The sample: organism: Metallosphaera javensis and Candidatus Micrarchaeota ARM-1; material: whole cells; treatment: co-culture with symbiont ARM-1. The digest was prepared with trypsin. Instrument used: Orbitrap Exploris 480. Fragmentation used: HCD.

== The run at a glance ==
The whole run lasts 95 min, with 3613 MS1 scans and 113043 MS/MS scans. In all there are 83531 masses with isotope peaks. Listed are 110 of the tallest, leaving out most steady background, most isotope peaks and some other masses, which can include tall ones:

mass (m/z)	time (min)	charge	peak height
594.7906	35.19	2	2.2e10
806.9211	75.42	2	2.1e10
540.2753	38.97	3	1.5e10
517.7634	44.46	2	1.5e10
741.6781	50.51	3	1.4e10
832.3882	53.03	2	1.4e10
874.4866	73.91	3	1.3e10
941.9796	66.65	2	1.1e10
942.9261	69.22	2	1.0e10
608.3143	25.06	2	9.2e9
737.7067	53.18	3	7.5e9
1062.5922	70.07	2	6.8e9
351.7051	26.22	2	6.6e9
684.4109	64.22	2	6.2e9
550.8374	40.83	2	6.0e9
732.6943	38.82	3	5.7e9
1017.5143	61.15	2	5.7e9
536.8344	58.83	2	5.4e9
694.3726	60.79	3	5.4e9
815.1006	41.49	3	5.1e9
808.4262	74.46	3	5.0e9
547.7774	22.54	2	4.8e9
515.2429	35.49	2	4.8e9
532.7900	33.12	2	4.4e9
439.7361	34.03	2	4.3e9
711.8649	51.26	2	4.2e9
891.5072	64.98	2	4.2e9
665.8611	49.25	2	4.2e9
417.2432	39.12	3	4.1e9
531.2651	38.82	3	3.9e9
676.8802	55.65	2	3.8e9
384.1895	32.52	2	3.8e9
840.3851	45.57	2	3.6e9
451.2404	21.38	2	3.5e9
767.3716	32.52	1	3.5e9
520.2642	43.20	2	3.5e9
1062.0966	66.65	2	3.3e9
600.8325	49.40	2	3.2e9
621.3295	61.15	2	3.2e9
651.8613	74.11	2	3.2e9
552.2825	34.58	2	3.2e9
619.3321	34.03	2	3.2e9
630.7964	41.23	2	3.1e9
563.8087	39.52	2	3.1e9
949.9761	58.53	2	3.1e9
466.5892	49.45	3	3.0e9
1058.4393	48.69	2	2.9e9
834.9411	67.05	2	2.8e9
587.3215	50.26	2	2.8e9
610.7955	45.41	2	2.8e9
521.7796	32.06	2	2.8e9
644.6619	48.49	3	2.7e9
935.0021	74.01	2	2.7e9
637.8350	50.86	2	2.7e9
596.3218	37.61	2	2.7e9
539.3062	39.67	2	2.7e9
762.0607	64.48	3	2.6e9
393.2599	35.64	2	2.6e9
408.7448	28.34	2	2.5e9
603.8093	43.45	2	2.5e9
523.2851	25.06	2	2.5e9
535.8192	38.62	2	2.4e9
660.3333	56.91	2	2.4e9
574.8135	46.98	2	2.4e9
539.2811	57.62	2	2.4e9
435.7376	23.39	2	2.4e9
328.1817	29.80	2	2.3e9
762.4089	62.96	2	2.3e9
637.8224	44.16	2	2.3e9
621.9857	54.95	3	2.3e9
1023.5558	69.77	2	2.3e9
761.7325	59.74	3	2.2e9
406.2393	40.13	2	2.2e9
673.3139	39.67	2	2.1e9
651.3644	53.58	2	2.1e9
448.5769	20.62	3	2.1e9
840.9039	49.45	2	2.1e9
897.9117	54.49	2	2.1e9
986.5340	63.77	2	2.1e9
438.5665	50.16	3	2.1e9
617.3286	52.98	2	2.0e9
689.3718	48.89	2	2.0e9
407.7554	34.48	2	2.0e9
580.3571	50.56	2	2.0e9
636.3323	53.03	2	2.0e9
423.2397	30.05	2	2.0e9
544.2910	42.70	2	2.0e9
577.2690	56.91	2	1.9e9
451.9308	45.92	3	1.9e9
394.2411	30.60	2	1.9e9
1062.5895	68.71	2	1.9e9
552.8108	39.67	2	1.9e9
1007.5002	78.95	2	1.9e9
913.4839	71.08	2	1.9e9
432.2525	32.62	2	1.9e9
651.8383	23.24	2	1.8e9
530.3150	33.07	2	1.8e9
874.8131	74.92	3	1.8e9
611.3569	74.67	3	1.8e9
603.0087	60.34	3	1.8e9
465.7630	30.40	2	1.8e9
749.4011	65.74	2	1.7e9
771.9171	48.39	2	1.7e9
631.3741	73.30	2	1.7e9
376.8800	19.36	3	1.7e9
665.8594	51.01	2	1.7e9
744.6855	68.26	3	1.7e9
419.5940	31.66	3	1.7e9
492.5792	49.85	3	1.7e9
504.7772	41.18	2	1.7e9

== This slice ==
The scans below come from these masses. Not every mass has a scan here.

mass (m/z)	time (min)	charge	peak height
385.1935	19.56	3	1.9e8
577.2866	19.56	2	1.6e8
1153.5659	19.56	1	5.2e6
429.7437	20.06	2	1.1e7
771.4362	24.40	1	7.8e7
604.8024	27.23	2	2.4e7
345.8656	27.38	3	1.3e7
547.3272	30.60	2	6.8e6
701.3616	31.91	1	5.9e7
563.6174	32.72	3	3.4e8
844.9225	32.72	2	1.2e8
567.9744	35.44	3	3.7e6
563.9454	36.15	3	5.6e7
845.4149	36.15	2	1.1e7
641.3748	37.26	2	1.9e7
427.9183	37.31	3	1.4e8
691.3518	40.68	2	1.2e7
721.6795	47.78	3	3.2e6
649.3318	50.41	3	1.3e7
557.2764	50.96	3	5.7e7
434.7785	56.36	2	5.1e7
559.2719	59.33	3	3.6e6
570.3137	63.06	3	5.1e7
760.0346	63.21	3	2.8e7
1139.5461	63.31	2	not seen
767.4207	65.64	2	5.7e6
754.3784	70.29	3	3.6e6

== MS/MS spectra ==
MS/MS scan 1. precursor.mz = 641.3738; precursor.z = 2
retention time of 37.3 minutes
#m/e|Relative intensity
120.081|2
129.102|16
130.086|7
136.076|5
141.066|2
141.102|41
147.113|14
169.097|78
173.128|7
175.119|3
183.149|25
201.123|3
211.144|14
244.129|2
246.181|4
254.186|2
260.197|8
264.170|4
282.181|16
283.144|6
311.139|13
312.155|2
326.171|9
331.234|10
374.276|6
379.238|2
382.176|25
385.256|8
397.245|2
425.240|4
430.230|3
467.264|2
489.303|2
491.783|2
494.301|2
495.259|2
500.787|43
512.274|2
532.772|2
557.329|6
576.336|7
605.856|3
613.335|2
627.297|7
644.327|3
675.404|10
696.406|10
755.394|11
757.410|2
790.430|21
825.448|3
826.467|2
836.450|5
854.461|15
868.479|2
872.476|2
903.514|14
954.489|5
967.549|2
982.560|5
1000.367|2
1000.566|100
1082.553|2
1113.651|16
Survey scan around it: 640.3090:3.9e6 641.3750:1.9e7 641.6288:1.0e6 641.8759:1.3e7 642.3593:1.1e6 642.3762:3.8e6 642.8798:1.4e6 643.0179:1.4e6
Possible identities: {"APLPLDVSDKVK": 0.99}
Identified fragments: 129.102 -> y1-H2O; 130.086 -> y1-NH3; 141.102 -> a2; 147.113 -> y1; 169.097 -> b2; 183.149 -> int. PL-CO; 211.144 -> int. PL; 244.129 -> int. DK; 246.181 -> y2; 254.186 -> a3; 264.170 -> b3-H2O; 282.181 -> b3; 326.171 -> int. PLD; 374.276 -> y3; 379.238 -> b4; 425.240 -> int. PLDV; 430.230 -> int. VSDK; 489.303 -> y4; 491.783 -> y9-H2O²⁺; 500.787 -> y9²⁺; 512.274 -> int. PLDVS; 557.329 -> y10²⁺; 576.336 -> y5; 605.856 -> y11²⁺; 627.297 -> int. PLDVSD; 675.404 -> y6; 790.430 -> y7; 903.514 -> y8; 982.560 -> y9-H2O; 1000.566 -> y9; 1113.651 -> y10

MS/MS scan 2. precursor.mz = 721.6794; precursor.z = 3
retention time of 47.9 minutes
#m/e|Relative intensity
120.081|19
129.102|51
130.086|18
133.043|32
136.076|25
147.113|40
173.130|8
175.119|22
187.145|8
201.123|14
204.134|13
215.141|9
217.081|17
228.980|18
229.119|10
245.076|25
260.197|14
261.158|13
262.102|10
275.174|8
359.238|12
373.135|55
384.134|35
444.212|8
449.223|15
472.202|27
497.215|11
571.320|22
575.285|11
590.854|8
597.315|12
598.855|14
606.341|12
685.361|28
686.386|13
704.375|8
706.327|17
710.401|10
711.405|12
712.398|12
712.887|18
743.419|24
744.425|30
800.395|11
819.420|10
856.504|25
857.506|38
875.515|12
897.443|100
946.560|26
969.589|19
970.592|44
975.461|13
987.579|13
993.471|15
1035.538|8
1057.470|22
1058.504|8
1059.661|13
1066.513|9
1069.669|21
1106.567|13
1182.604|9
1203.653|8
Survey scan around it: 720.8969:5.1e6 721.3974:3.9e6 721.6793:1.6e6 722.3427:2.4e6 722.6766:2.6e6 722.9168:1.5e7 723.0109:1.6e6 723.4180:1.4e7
Possible identities: not identified

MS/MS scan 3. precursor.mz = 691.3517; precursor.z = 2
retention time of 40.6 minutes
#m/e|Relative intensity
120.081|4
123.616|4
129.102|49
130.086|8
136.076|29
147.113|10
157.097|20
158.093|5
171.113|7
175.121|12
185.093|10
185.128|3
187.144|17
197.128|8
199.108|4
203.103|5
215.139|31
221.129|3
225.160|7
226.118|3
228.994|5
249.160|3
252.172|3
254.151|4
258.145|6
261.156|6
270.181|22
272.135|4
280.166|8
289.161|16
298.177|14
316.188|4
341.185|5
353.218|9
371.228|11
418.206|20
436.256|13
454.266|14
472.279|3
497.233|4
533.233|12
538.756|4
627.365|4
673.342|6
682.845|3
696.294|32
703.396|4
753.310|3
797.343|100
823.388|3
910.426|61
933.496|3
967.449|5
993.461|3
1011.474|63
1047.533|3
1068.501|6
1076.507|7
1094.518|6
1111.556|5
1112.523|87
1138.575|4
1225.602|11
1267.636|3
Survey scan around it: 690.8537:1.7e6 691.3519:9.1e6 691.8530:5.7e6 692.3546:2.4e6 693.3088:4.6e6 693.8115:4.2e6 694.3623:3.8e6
Possible identities: {"GVITTITYDENR": 0.99}
Identified fragments: 129.102 -> a2; 136.076 -> immonium Y; 157.097 -> b2; 158.093 -> y1-NH3; 175.121 -> y1; 185.093 -> int. TT-H2O; 187.144 -> int. IT-CO; 197.128 -> int. IT-H2O; 203.103 -> int. TT; 215.139 -> int. IT; 252.172 -> b3-H2O; 270.181 -> b3; 272.135 -> y2-NH3; 289.161 -> y2; 298.177 -> int. ITT-H2O; 316.188 -> int. ITT; 353.218 -> b4-H2O; 371.228 -> b4; 418.206 -> y3; 454.266 -> b5-H2O; 472.279 -> b5; 497.233 -> y8-H2O²⁺; 533.233 -> y4; 682.845 -> precursor-NH3²⁺; 696.294 -> y5; 797.343 -> y6; 910.426 -> y7; 993.461 -> y8-H2O; 1011.474 -> y8; 1094.518 -> y9-H2O; 1112.523 -> y9; 1225.602 -> y10

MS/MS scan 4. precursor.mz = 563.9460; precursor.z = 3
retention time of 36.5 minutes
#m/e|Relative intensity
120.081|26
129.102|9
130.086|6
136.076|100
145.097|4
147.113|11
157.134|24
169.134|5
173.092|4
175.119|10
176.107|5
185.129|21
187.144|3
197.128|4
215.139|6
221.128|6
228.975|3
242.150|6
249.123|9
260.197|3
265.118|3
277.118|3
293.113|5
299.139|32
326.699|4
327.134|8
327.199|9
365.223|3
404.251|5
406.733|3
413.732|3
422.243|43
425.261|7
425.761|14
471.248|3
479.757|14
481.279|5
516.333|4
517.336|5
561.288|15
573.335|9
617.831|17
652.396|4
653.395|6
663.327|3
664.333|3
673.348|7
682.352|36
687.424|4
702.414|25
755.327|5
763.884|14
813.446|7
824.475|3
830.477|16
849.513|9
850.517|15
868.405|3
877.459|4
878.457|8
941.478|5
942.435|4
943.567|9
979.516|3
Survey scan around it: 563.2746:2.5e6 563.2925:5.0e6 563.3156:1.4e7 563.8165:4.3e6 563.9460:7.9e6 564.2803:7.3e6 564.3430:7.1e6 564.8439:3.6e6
Possible identities: {"YYELYN(deam)NRPISTR": 0.95, "YYELYNN(deam)RPISTR": 0.05}
Too few site-determining ions to place the modification firmly.
Identified fragments, taking the likeliest candidate: 136.076 -> immonium Y; 175.119 -> y1; 265.118 -> int. YE-CO; 293.113 -> int. YE; 299.139 -> a2; 327.134 -> b2; 365.223 -> y6²⁺; 413.732 -> y7-NH3²⁺; 422.243 -> y7²⁺; 471.248 -> y8-NH3²⁺; 479.757 -> y8²⁺; 561.288 -> y9²⁺; 573.335 -> y5; 617.831 -> y10²⁺; 673.348 -> y11-H2O²⁺; 682.352 -> y11²⁺; 763.884 -> y12²⁺; 941.478 -> y8-NH3

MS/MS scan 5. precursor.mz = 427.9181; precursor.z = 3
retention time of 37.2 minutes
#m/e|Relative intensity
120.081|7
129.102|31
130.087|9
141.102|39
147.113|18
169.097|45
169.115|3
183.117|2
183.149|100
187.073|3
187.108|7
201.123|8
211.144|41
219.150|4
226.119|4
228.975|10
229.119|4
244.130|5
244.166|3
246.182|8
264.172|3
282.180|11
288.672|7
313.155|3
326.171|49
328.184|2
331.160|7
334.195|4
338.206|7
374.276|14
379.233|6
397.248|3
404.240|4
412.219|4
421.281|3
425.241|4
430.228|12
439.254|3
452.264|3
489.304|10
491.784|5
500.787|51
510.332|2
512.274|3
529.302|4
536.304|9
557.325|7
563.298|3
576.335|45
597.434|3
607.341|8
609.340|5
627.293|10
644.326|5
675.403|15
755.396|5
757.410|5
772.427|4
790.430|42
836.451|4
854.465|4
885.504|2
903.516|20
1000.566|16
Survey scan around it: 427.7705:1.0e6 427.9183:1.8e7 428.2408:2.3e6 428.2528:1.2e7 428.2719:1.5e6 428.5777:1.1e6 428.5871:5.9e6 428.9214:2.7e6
Same neutral mass as scan 1, in a different charge state and at about the same time. The peaks in common include scan 1's y4, y5, y6, y7, y8, y9, y9²⁺ and y10²⁺.
Possible identities: {"APLPLDVSDKVK": 0.99}
Identified fragments: 129.102 -> y1-H2O; 130.087 -> y1-NH3; 141.102 -> a2; 147.113 -> y1; 169.097 -> b2; 183.149 -> int. PL-CO; 187.108 -> int. VS; 201.123 -> int. LD-CO; 211.144 -> int. PL; 229.119 -> int. LD; 244.130 -> int. DK; 246.182 -> y2; 264.172 -> b3-H2O; 282.180 -> b3; 288.672 -> y5²⁺; 326.171 -> int. PLD; 328.184 -> int. LDV; 331.160 -> int. SDK; 334.195 -> y9³⁺; 338.206 -> y6²⁺; 374.276 -> y3; 379.233 -> b4; 404.240 -> y11³⁺; 421.281 -> int. PLPL; 425.241 -> int. PLDV; 430.228 -> int. VSDK; 439.254 -> int. LPLD; 452.264 -> y8²⁺; 489.304 -> y4; 491.784 -> y9-H2O²⁺; 500.787 -> y9²⁺; 512.274 -> int. PLDVS; 536.304 -> int. PLPLD; 557.325 -> y10²⁺; 576.335 -> y5; 607.341 -> b6; 675.403 -> y6; 772.427 -> y7-H2O; 790.430 -> y7; 885.504 -> y8-H2O; 903.516 -> y8; 1000.566 -> y9

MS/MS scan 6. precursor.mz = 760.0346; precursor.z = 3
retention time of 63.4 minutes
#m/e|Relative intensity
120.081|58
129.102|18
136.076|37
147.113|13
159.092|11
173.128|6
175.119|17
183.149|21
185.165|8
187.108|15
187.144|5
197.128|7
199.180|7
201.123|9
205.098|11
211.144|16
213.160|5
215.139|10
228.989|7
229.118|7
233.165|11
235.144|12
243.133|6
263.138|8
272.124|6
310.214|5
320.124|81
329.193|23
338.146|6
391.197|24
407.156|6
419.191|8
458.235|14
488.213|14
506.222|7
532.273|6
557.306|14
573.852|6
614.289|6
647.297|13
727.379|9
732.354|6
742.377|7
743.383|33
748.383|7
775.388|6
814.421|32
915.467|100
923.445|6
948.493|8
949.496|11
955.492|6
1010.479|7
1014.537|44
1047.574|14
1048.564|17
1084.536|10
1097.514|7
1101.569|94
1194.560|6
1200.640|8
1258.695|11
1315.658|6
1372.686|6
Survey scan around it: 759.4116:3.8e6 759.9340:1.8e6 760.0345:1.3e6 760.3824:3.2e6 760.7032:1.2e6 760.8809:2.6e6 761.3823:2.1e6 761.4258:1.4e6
Possible identities: {"EAHIYLLDEPSSYLDVEER": 0.90}
Identified fragments: 136.076 -> immonium Y; 175.119 -> y1; 338.146 -> b3; 532.273 -> y4; 614.289 -> b5; 647.297 -> y5; 727.379 -> b6; 742.377 -> y6-H2O; 923.445 -> y7; 955.492 -> b8; 1010.479 -> y8; 1084.536 -> b9; 1097.514 -> y9; 1194.560 -> y10

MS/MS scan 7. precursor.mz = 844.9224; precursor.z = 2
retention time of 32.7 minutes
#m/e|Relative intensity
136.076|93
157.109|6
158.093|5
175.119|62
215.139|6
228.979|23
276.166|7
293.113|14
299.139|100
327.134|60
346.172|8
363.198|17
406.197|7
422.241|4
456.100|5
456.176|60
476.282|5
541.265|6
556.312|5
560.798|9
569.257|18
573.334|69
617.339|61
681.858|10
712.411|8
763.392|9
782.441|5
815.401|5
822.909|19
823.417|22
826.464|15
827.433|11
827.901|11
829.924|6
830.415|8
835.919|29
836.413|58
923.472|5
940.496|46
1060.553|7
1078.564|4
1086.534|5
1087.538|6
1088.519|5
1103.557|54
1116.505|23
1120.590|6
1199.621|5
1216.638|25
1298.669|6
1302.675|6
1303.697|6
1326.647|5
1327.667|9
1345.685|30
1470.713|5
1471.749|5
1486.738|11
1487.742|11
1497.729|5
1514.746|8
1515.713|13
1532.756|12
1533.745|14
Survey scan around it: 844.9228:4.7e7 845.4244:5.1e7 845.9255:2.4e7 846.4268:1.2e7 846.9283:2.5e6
Relative to scan 4, the neutral mass is about 0.99 Da lighter. The peaks in common include that scan's b2, y1, y5 and y7²⁺. Moved by the same mass, divided by the ion's charge: that scan's y9²⁺ to 560.798, y10²⁺ to 617.339, y11²⁺ to 681.858, y12²⁺ to 763.392.
Possible identities: {"YYELYNNRPISTR": 0.99}
Identified fragments: 136.076 -> immonium Y; 157.109 -> y1-H2O; 158.093 -> y1-NH3; 175.119 -> y1; 276.166 -> y2; 293.113 -> int. YE; 299.139 -> a2; 327.134 -> b2; 346.172 -> y3-NH3; 363.198 -> y3; 406.197 -> int. YEL; 422.241 -> y7²⁺; 456.176 -> b3; 476.282 -> y4; 541.265 -> a4; 556.312 -> y5-NH3; 560.798 -> y9²⁺; 569.257 -> b4; 573.334 -> y5; 617.339 -> y10²⁺; 681.858 -> y11²⁺; 712.411 -> y6-NH3; 763.392 -> y12²⁺; 835.919 -> precursor-H2O²⁺; 836.413 -> precursor-NH3²⁺; 940.496 -> y8-NH3; 1088.519 -> a8; 1103.557 -> y9-NH3; 1116.505 -> b8; 1120.590 -> y9; 1216.638 -> y10-NH3; 1326.647 -> b10; 1345.685 -> y11-NH3

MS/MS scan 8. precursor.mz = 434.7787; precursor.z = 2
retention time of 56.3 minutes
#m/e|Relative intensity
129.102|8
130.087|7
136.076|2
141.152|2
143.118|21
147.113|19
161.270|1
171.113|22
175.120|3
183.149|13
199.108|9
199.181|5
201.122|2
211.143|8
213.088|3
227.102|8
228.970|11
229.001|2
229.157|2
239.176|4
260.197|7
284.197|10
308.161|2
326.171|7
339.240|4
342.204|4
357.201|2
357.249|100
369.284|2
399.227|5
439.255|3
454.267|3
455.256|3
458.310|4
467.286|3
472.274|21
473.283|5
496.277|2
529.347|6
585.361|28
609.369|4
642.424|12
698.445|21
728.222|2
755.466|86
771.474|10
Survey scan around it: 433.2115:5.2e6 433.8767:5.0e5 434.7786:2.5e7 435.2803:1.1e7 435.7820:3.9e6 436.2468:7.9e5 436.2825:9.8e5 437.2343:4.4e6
Possible identities: {"LGLLDPLK": 0.98}
Identified fragments: 129.102 -> y1-H2O; 130.087 -> y1-NH3; 143.118 -> a2; 147.113 -> y1; 171.113 -> b2; 183.149 -> int. PL-CO; 211.143 -> int. PL; 213.088 -> int. DP; 260.197 -> y2; 284.197 -> b3; 326.171 -> int. LDP; 339.240 -> y3-H2O; 342.204 -> int. LLD; 357.249 -> y3; 399.227 -> int. GLLD; 439.255 -> int. LLDP; 454.267 -> y4-H2O; 472.274 -> y4; 585.361 -> y5; 698.445 -> y6; 755.466 -> y7

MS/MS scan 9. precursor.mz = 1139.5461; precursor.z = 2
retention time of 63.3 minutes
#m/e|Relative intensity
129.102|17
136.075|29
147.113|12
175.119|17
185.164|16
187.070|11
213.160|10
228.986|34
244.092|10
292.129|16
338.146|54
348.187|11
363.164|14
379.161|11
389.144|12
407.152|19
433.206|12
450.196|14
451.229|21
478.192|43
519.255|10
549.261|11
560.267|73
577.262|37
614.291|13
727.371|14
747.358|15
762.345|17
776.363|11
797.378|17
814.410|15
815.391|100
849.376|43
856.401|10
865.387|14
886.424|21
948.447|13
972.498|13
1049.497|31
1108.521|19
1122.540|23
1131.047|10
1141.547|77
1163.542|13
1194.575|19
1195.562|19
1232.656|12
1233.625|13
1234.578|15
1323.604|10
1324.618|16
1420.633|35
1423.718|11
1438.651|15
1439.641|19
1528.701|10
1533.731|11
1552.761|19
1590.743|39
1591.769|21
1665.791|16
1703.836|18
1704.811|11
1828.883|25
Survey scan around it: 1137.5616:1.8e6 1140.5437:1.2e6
The same neutral mass as scan 6, in a different charge state and at about the same time. Shared peaks include scan 6's b3, b5, b6, y1 and y10.
Possible identities: {"EAHIYLLDEPSSYLDVEER": 0.98}
Identified fragments: 136.075 -> immonium Y; 175.119 -> y1; 338.146 -> b3; 433.206 -> y3; 451.229 -> b4; 549.261 -> y9²⁺; 614.291 -> b5; 727.371 -> b6; 776.363 -> y13²⁺; 1131.047 -> precursor-NH3²⁺; 1194.575 -> y10; 1323.604 -> y11; 1420.633 -> y12-H2O; 1438.651 -> y12; 1533.731 -> y13-H2O

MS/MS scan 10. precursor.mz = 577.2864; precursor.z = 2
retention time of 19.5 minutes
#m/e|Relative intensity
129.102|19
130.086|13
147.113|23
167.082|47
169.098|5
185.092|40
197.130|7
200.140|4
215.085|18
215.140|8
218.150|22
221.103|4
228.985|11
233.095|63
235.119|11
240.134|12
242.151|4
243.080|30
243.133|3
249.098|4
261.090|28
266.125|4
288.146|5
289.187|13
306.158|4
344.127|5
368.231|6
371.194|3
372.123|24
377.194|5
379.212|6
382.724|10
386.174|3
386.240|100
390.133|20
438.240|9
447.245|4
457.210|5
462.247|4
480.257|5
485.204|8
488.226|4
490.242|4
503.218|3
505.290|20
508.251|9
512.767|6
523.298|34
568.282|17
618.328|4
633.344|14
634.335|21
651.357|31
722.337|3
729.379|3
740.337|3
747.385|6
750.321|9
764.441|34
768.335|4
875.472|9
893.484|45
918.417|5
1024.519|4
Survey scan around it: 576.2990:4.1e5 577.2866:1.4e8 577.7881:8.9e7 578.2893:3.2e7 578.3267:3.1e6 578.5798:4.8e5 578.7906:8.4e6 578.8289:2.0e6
Possible identities: {"EMEIQHPAAK": 0.99}
Identified fragments: 129.102 -> y1-H2O; 130.086 -> y1-NH3; 147.113 -> y1; 169.098 -> int. PA; 200.140 -> y2-H2O; 215.140 -> int. EI-CO; 218.150 -> y2; 233.095 -> a2; 235.119 -> int. HP; 240.134 -> int. PAA; 242.151 -> int. IQ; 243.080 -> b2-H2O; 243.133 -> int. EI; 261.090 -> b2; 266.125 -> int. QH; 289.187 -> y3; 306.158 -> int. HPA; 368.231 -> y4-H2O; 371.194 -> int. EIQ; 372.123 -> b3-H2O; 377.194 -> int. HPAA; 379.212 -> int. IQH; 382.724 -> y7²⁺; 386.240 -> y4; 390.133 -> b3; 438.240 -> y8-H2O²⁺; 447.245 -> y8²⁺; 485.204 -> b4-H2O; 503.218 -> b4; 508.251 -> int. EIQH; 512.767 -> y9²⁺; 523.298 -> y5; 568.282 -> precursor-H2O²⁺; 634.335 -> y6-NH3; 651.357 -> y6; 740.337 -> a6; 750.321 -> b6-H2O; 764.441 -> y7; 768.335 -> b6; 875.472 -> y8-H2O; 893.484 -> y8; 918.417 -> b8-H2O; 1024.519 -> y9

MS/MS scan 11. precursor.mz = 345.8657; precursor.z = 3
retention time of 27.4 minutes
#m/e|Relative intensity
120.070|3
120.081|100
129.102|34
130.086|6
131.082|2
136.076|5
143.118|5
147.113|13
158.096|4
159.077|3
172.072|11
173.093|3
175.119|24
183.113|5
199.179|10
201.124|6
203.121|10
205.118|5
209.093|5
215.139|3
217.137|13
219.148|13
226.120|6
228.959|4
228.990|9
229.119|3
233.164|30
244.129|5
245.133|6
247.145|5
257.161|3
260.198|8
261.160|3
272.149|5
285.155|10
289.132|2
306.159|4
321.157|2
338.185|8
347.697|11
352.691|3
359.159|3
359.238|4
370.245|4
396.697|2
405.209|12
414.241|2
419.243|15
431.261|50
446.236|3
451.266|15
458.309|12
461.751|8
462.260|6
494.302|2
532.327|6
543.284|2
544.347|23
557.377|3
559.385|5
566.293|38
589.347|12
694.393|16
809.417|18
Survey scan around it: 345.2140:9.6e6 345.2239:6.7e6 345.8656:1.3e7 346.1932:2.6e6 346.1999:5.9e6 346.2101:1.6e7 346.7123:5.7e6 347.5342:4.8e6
Possible identities: {"ILDKDLYR": 0.99}
Identified fragments: 136.076 -> immonium Y; 175.119 -> y1; 199.179 -> a2; 321.157 -> y2-NH3; 338.185 -> y2; 347.697 -> y5²⁺; 359.159 -> int. DKD; 396.697 -> y6-NH3²⁺; 405.209 -> y6²⁺; 451.266 -> y3; 461.751 -> y7²⁺; 566.293 -> y4; 694.393 -> y5; 809.417 -> y6

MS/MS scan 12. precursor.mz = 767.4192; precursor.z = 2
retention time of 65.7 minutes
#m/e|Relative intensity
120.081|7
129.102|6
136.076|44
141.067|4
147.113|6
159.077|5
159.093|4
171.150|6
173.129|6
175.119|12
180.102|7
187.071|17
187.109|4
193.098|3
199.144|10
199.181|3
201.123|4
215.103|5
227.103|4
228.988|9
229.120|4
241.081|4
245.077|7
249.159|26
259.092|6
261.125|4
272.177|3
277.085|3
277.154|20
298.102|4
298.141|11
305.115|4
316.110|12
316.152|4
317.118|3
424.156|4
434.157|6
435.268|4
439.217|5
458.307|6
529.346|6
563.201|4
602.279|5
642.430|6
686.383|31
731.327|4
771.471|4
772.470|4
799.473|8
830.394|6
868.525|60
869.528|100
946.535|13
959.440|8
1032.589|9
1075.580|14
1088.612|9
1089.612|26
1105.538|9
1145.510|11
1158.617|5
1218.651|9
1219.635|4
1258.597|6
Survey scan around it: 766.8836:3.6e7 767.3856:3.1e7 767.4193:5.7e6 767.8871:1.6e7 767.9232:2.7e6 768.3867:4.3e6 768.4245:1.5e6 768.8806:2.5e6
Possible identities: {"VVLM(ox)EFIPSVVER": 0.99}
Identified fragments: 120.081 -> immonium F; 171.150 -> a2; 175.119 -> y1; 199.144 -> b2; 686.383 -> y6; 799.473 -> y7; 946.535 -> y8; 1075.580 -> y9; 1158.617 -> y10-CH4SO
Probably co-isolated: ADEEGYPEIAGLLR/2 at m/z 766.88, with 187.071 -> b2; 458.307 -> y4; 529.346 -> y5; 642.430 -> y6; 771.471 -> y7; 868.525 -> y8; 1088.612 -> y10

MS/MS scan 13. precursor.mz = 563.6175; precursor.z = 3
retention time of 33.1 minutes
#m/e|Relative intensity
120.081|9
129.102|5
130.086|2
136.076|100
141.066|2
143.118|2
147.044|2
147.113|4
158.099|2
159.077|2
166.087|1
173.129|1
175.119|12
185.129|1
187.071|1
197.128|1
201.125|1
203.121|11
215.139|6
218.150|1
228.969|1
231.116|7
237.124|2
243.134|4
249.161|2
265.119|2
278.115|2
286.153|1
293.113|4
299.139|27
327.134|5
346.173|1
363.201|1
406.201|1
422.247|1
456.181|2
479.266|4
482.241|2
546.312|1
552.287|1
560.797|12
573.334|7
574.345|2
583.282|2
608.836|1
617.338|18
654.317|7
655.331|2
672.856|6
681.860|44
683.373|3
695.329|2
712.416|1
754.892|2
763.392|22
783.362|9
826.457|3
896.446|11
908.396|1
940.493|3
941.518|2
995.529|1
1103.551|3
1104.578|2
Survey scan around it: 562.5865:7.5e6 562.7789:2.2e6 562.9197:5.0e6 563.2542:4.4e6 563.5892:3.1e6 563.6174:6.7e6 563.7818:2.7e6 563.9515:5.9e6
Same neutral mass as scan 7, at another charge and at about the same time. Shared peaks include that scan's y1, y3, y5, y7²⁺, y9²⁺, y10²⁺, y11²⁺ and y12²⁺.
Possible identities: {"YYELYNNRPISTR": 0.99}
Identified fragments: 136.076 -> immonium Y; 173.129 -> int. IS-CO; 175.119 -> y1; 201.125 -> int. IS; 215.139 -> int. EL-CO; 243.134 -> int. EL; 265.119 -> int. YE-CO; 278.115 -> int. YN; 293.113 -> int. YE; 299.139 -> a2; 327.134 -> b2; 346.173 -> y3-NH3; 363.201 -> y3; 406.201 -> int. YEL; 422.247 -> y7²⁺; 456.181 -> b3; 479.266 -> y8²⁺; 552.287 -> y9-NH3²⁺; 560.797 -> y9²⁺; 573.334 -> y5; 617.338 -> y10²⁺; 672.856 -> y11-H2O²⁺; 681.860 -> y11²⁺; 712.416 -> y6-NH3; 763.392 -> y12²⁺; 826.457 -> y7-NH3; 940.493 -> y8-NH3; 1103.551 -> y9-NH3
Probably co-isolated: MVIEATGYSR/2 at m/z 563.78, with 231.116 -> b2; 583.282 -> y5; 654.317 -> y6; 783.362 -> y7; 896.446 -> y8

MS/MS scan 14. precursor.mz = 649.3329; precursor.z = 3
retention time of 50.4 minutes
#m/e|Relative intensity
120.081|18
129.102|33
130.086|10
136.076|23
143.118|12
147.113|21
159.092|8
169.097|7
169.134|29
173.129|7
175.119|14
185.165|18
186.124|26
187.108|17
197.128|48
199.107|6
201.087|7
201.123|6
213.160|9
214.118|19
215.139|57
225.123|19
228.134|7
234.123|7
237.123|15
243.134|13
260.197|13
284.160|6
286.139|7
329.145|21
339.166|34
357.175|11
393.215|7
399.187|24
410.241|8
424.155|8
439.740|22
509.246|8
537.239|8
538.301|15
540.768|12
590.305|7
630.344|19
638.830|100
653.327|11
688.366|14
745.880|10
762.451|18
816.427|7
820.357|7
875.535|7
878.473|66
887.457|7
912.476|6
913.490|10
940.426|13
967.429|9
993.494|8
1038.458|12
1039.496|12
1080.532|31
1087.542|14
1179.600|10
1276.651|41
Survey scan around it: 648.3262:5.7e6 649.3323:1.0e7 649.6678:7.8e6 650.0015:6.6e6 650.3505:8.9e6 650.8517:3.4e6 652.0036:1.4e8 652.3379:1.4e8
Possible identities: {"ELNVDVPVSDPKDYVTR": 0.99}
Identified fragments: 136.076 -> immonium Y; 169.097 -> int. VS-H2O; 169.134 -> int. VP-CO; 173.129 -> int. VT-CO; 175.119 -> y1; 186.124 -> int. NV-CO; 187.108 -> int. VS; 197.128 -> int. VP; 201.123 -> int. VT; 214.118 -> int. NV; 215.139 -> a2; 225.123 -> b2-H2O; 228.134 -> int. LN; 243.134 -> b2; 284.160 -> int. PVS; 329.145 -> int. NVD; 339.166 -> b3-H2O; 357.175 -> b3; 399.187 -> int. PVSD; 439.740 -> y7²⁺; 538.301 -> y4; 540.768 -> y9²⁺; 590.305 -> y10²⁺; 638.830 -> y11²⁺; 653.327 -> y5; 688.366 -> y12²⁺; 745.880 -> y13²⁺; 878.473 -> y7; 993.494 -> y8; 1080.532 -> y9; 1179.600 -> y10; 1276.651 -> y11

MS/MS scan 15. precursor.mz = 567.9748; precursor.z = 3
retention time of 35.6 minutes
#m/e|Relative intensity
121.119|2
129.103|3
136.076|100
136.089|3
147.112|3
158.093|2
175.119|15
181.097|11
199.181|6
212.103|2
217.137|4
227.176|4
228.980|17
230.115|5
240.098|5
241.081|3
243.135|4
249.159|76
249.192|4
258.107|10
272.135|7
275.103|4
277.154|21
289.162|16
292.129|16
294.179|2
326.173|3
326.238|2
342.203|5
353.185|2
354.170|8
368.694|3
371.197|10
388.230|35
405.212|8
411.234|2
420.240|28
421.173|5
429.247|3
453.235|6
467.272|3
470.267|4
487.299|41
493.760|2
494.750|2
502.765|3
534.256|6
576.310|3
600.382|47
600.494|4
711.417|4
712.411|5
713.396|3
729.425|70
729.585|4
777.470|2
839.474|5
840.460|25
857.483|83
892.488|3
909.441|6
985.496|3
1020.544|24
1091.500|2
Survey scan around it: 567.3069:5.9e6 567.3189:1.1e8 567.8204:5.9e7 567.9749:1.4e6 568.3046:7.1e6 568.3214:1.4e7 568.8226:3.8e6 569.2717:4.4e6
Possible identities: no peptide assigned

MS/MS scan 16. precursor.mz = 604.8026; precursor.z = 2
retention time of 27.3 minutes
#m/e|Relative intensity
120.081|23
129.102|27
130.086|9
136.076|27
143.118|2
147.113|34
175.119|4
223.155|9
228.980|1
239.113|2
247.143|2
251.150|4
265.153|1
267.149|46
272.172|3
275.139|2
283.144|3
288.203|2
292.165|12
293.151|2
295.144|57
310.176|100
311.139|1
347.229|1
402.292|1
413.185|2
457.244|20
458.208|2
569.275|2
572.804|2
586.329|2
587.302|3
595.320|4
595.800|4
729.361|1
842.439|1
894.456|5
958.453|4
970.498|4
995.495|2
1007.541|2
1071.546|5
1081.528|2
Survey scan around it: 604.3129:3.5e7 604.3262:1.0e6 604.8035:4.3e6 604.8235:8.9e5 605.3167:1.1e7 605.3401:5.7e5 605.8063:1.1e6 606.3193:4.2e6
Possible identities: {"HTQIYEYVR": 0.50, "HTQVYEYLR": 0.10, "anything else": 0.40}
More than one peptide fits the precursor and some of the fragments.
Identified fragments, taking the likeliest candidate: 136.076 -> immonium Y; 175.119 -> y1; 239.113 -> b2; 275.139 -> y4-NH3²⁺; 595.800 -> precursor-H2O²⁺; 729.361 -> y5; 842.439 -> y6; 970.498 -> y7; 1071.546 -> y8

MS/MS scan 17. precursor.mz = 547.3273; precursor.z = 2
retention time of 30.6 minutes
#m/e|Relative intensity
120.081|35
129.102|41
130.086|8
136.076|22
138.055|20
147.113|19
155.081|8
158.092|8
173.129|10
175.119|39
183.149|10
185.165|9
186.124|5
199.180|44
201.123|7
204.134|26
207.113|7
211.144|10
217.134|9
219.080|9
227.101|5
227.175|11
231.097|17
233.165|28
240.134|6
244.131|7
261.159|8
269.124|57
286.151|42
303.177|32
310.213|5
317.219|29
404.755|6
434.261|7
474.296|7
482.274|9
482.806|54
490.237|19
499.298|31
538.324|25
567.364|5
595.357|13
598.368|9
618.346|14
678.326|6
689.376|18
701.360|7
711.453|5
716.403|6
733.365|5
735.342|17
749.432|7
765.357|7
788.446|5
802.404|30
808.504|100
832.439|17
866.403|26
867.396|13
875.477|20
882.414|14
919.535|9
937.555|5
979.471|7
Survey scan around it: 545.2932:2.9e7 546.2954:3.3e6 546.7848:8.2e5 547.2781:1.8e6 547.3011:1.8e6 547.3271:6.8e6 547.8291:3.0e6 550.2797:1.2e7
Possible identities: {"ERPIVPGLGR": 0.99}
Identified fragments: 158.092 -> y1-NH3; 175.119 -> y1; 269.124 -> b2-NH3; 286.151 -> b2; 310.213 -> int. PIV; 404.755 -> y8²⁺; 474.296 -> y9-NH3²⁺; 482.274 -> y5-NH3; 482.806 -> y9²⁺; 499.298 -> y5; 538.324 -> precursor-H2O²⁺; 567.364 -> a5; 595.357 -> b5; 598.368 -> y6; 711.453 -> y7; 749.432 -> b7; 808.504 -> y8; 919.535 -> b9

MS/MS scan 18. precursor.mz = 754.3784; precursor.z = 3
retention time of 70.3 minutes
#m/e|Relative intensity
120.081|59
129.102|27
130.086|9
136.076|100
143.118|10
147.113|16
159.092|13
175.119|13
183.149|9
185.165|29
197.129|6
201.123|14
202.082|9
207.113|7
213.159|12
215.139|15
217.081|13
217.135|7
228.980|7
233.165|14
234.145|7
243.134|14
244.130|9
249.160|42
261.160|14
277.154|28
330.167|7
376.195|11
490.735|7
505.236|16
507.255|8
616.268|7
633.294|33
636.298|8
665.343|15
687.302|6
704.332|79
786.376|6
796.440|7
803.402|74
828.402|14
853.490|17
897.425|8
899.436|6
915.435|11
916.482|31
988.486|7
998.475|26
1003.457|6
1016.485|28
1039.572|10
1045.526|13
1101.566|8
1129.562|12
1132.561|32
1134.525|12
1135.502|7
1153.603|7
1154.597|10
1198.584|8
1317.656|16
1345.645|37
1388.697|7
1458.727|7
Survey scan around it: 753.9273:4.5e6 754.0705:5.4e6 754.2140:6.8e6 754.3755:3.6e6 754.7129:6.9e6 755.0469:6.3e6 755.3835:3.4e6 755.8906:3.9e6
Possible identities: {"FRDVFYSTISEIVAQENSR": 0.99}
Identified fragments: 120.081 -> immonium F; 136.076 -> immonium Y; 175.119 -> y1; 185.165 -> int. IV-CO; 197.129 -> int. TI-H2O; 201.123 -> int. IS; 202.082 -> int. NS; 213.159 -> int. IV; 215.139 -> int. TI; 217.081 -> int. SE; 243.134 -> int. EI; 330.167 -> int. ISE; 376.195 -> y3; 505.236 -> y4; 616.268 -> y5-NH3; 633.294 -> y5; 665.343 -> b5; 687.302 -> y6-NH3; 704.332 -> y6; 786.376 -> y7-NH3; 803.402 -> y7; 828.402 -> b6; 897.425 -> b7-H2O; 915.435 -> b7; 916.482 -> y8; 988.486 -> a8; 998.475 -> b8-H2O; 1016.485 -> b8; 1045.526 -> y9; 1101.566 -> a9; 1129.562 -> b9; 1132.561 -> y10; 1198.584 -> b10-H2O; 1317.656 -> a11; 1345.645 -> b11; 1458.727 -> b12

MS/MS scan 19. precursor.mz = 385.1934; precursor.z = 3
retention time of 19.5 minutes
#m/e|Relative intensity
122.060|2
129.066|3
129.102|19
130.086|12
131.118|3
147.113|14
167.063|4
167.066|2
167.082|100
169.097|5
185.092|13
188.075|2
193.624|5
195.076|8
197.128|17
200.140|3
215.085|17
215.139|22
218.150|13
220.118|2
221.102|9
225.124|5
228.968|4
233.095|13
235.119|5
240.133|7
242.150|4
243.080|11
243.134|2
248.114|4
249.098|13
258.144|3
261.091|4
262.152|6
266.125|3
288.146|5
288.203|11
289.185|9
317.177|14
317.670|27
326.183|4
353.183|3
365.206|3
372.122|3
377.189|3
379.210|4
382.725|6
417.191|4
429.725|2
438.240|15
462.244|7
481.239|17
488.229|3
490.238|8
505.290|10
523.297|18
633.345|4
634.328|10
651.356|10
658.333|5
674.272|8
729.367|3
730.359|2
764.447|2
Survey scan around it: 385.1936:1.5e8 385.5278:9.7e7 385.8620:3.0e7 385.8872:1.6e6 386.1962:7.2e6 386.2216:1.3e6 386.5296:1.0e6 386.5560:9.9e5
The same neutral mass as scan 10, in a different charge state and at about the same time. Shared peaks include scan 10's b2, y1, y2, y3, y5, y6, y7 and y7²⁺.
Possible identities: {"EMEIQHPAAK": 0.99}
Identified fragments: 129.102 -> y1-H2O; 130.086 -> y1-NH3; 147.113 -> y1; 193.624 -> y4²⁺; 200.140 -> y2-H2O; 218.150 -> y2; 233.095 -> a2; 240.133 -> int. PAA; 243.080 -> b2-H2O; 261.091 -> b2; 262.152 -> y5²⁺; 289.185 -> y3; 317.670 -> y6-NH3²⁺; 326.183 -> y6²⁺; 372.122 -> b3-H2O; 379.210 -> int. IQH; 382.725 -> y7²⁺; 438.240 -> y8-H2O²⁺; 523.297 -> y5; 634.328 -> y6-NH3; 651.356 -> y6; 764.447 -> y7

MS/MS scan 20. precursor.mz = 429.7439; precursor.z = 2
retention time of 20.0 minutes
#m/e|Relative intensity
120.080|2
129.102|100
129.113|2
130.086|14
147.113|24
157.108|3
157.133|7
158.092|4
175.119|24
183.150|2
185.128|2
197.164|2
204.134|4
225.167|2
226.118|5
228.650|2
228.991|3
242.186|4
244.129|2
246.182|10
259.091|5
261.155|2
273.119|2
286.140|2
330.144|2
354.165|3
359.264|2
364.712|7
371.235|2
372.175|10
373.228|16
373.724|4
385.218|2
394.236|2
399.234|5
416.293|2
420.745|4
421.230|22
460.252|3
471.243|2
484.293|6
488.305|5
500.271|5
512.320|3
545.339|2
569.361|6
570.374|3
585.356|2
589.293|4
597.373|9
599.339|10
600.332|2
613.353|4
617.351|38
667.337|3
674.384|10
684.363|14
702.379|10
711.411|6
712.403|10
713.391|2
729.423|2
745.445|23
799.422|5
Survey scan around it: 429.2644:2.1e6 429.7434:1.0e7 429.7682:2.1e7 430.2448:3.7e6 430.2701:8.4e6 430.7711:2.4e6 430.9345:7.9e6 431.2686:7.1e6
Possible identities: {"RIELGDR": 0.90}
Identified fragments: 129.113 -> a1; 157.108 -> y1-H2O; 158.092 -> y1-NH3; 175.119 -> y1; 273.119 -> y2-NH3; 286.140 -> int. LGD; 330.144 -> y3-NH3; 399.234 -> b3; 421.230 -> precursor-NH3²⁺; 460.252 -> y4; 512.320 -> b4; 589.293 -> y5; 667.337 -> b6-NH3; 684.363 -> b6; 702.379 -> y6

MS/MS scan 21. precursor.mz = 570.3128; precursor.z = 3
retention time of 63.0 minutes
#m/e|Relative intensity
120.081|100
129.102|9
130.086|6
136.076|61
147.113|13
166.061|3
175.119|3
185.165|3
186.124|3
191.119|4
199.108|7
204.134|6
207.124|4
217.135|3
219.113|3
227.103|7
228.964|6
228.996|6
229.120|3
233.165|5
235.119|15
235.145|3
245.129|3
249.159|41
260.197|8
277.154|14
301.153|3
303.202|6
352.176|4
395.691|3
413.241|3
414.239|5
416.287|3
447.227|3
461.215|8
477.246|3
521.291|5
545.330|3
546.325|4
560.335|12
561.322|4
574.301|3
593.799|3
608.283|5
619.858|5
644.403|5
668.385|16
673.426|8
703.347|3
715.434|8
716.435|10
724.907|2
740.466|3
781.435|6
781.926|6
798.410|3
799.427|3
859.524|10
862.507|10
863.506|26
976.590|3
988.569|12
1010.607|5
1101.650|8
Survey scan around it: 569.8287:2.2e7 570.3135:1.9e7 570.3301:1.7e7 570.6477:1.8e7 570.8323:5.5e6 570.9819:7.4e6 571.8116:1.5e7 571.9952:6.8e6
Possible identities: {"FPEPHIESVLSNVIK": 0.99}
Identified fragments: 120.081 -> immonium F; 129.102 -> y1-H2O; 130.086 -> y1-NH3; 147.113 -> y1; 217.135 -> a2; 245.129 -> b2; 260.197 -> y2; 301.153 -> int. SNV; 461.215 -> int. PEPH; 477.246 -> int. EPHI; 521.291 -> y14³⁺; 560.335 -> y5; 574.301 -> int. PEPHI; 608.283 -> b5; 619.858 -> y11²⁺; 668.385 -> y12²⁺; 673.426 -> y6; 781.435 -> y14²⁺; 859.524 -> y8; 988.569 -> y9; 1101.650 -> y10
Probably co-isolated: YLFAVELVGK/2 at m/z 569.83, with 204.134 -> y2; 277.154 -> b2; 303.202 -> y3; 416.287 -> y4; 545.330 -> y5; 715.434 -> y7; 862.507 -> y8

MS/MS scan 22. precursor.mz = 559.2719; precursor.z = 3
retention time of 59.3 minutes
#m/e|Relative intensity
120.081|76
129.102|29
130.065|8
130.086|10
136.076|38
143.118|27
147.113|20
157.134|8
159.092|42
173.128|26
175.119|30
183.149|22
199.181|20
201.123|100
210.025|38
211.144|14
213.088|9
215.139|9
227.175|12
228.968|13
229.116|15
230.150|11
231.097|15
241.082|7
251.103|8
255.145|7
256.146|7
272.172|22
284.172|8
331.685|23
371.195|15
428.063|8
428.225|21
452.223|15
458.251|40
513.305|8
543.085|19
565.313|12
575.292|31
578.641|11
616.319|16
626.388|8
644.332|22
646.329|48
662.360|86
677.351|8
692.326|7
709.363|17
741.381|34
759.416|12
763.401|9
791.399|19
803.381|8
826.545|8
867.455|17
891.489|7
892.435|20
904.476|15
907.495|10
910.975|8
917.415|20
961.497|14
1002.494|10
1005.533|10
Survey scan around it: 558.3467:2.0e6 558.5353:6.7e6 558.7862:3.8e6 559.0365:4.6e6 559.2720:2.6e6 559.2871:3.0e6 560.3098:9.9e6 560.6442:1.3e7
Possible identities: {"EEWSK(me)FNPWWPR": 0.85, "anything else": 0.15}
Identified fragments: 120.081 -> immonium F; 159.092 -> immonium W; 175.119 -> y1; 231.097 -> a2; 241.082 -> b2-H2O; 255.145 -> y2-NH3; 272.172 -> y2; 371.195 -> y5²⁺; 458.251 -> y3; 616.319 -> y9²⁺; 644.332 -> y4; 709.363 -> y10²⁺; 741.381 -> y5; 917.415 -> b7-H2O; 1002.494 -> y7

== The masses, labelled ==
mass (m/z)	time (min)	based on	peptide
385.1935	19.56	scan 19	EMEIQHPAAK
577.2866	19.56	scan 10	EMEIQHPAAK
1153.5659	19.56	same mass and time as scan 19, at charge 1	EMEIQHPAAK
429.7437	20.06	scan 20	RIELGDR
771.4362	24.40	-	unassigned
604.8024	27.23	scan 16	HTQIYEYVR (uncertain)
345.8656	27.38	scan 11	ILDKDLYR
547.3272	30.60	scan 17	ERPIVPGLGR
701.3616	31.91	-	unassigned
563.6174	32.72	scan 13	YYELYNNRPISTR
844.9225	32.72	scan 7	YYELYNNRPISTR
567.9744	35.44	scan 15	unassigned
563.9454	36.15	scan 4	YYELYN(deam)NRPISTR (site uncertain)
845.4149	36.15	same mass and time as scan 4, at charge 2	YYELYN(deam)NRPISTR (site uncertain)
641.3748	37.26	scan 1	APLPLDVSDKVK
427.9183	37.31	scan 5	APLPLDVSDKVK
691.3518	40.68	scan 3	GVITTITYDENR
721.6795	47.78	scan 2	unassigned
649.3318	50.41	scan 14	ELNVDVPVSDPKDYVTR
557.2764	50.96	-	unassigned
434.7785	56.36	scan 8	LGLLDPLK
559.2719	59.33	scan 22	EEWSK(me)FNPWWPR
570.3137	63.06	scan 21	FPEPHIESVLSNVIK
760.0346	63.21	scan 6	EAHIYLLDEPSSYLDVEER
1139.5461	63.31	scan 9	EAHIYLLDEPSSYLDVEER
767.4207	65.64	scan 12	VVLM(ox)EFIPSVVER
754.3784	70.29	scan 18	FRDVFYSTISEIVAQENSR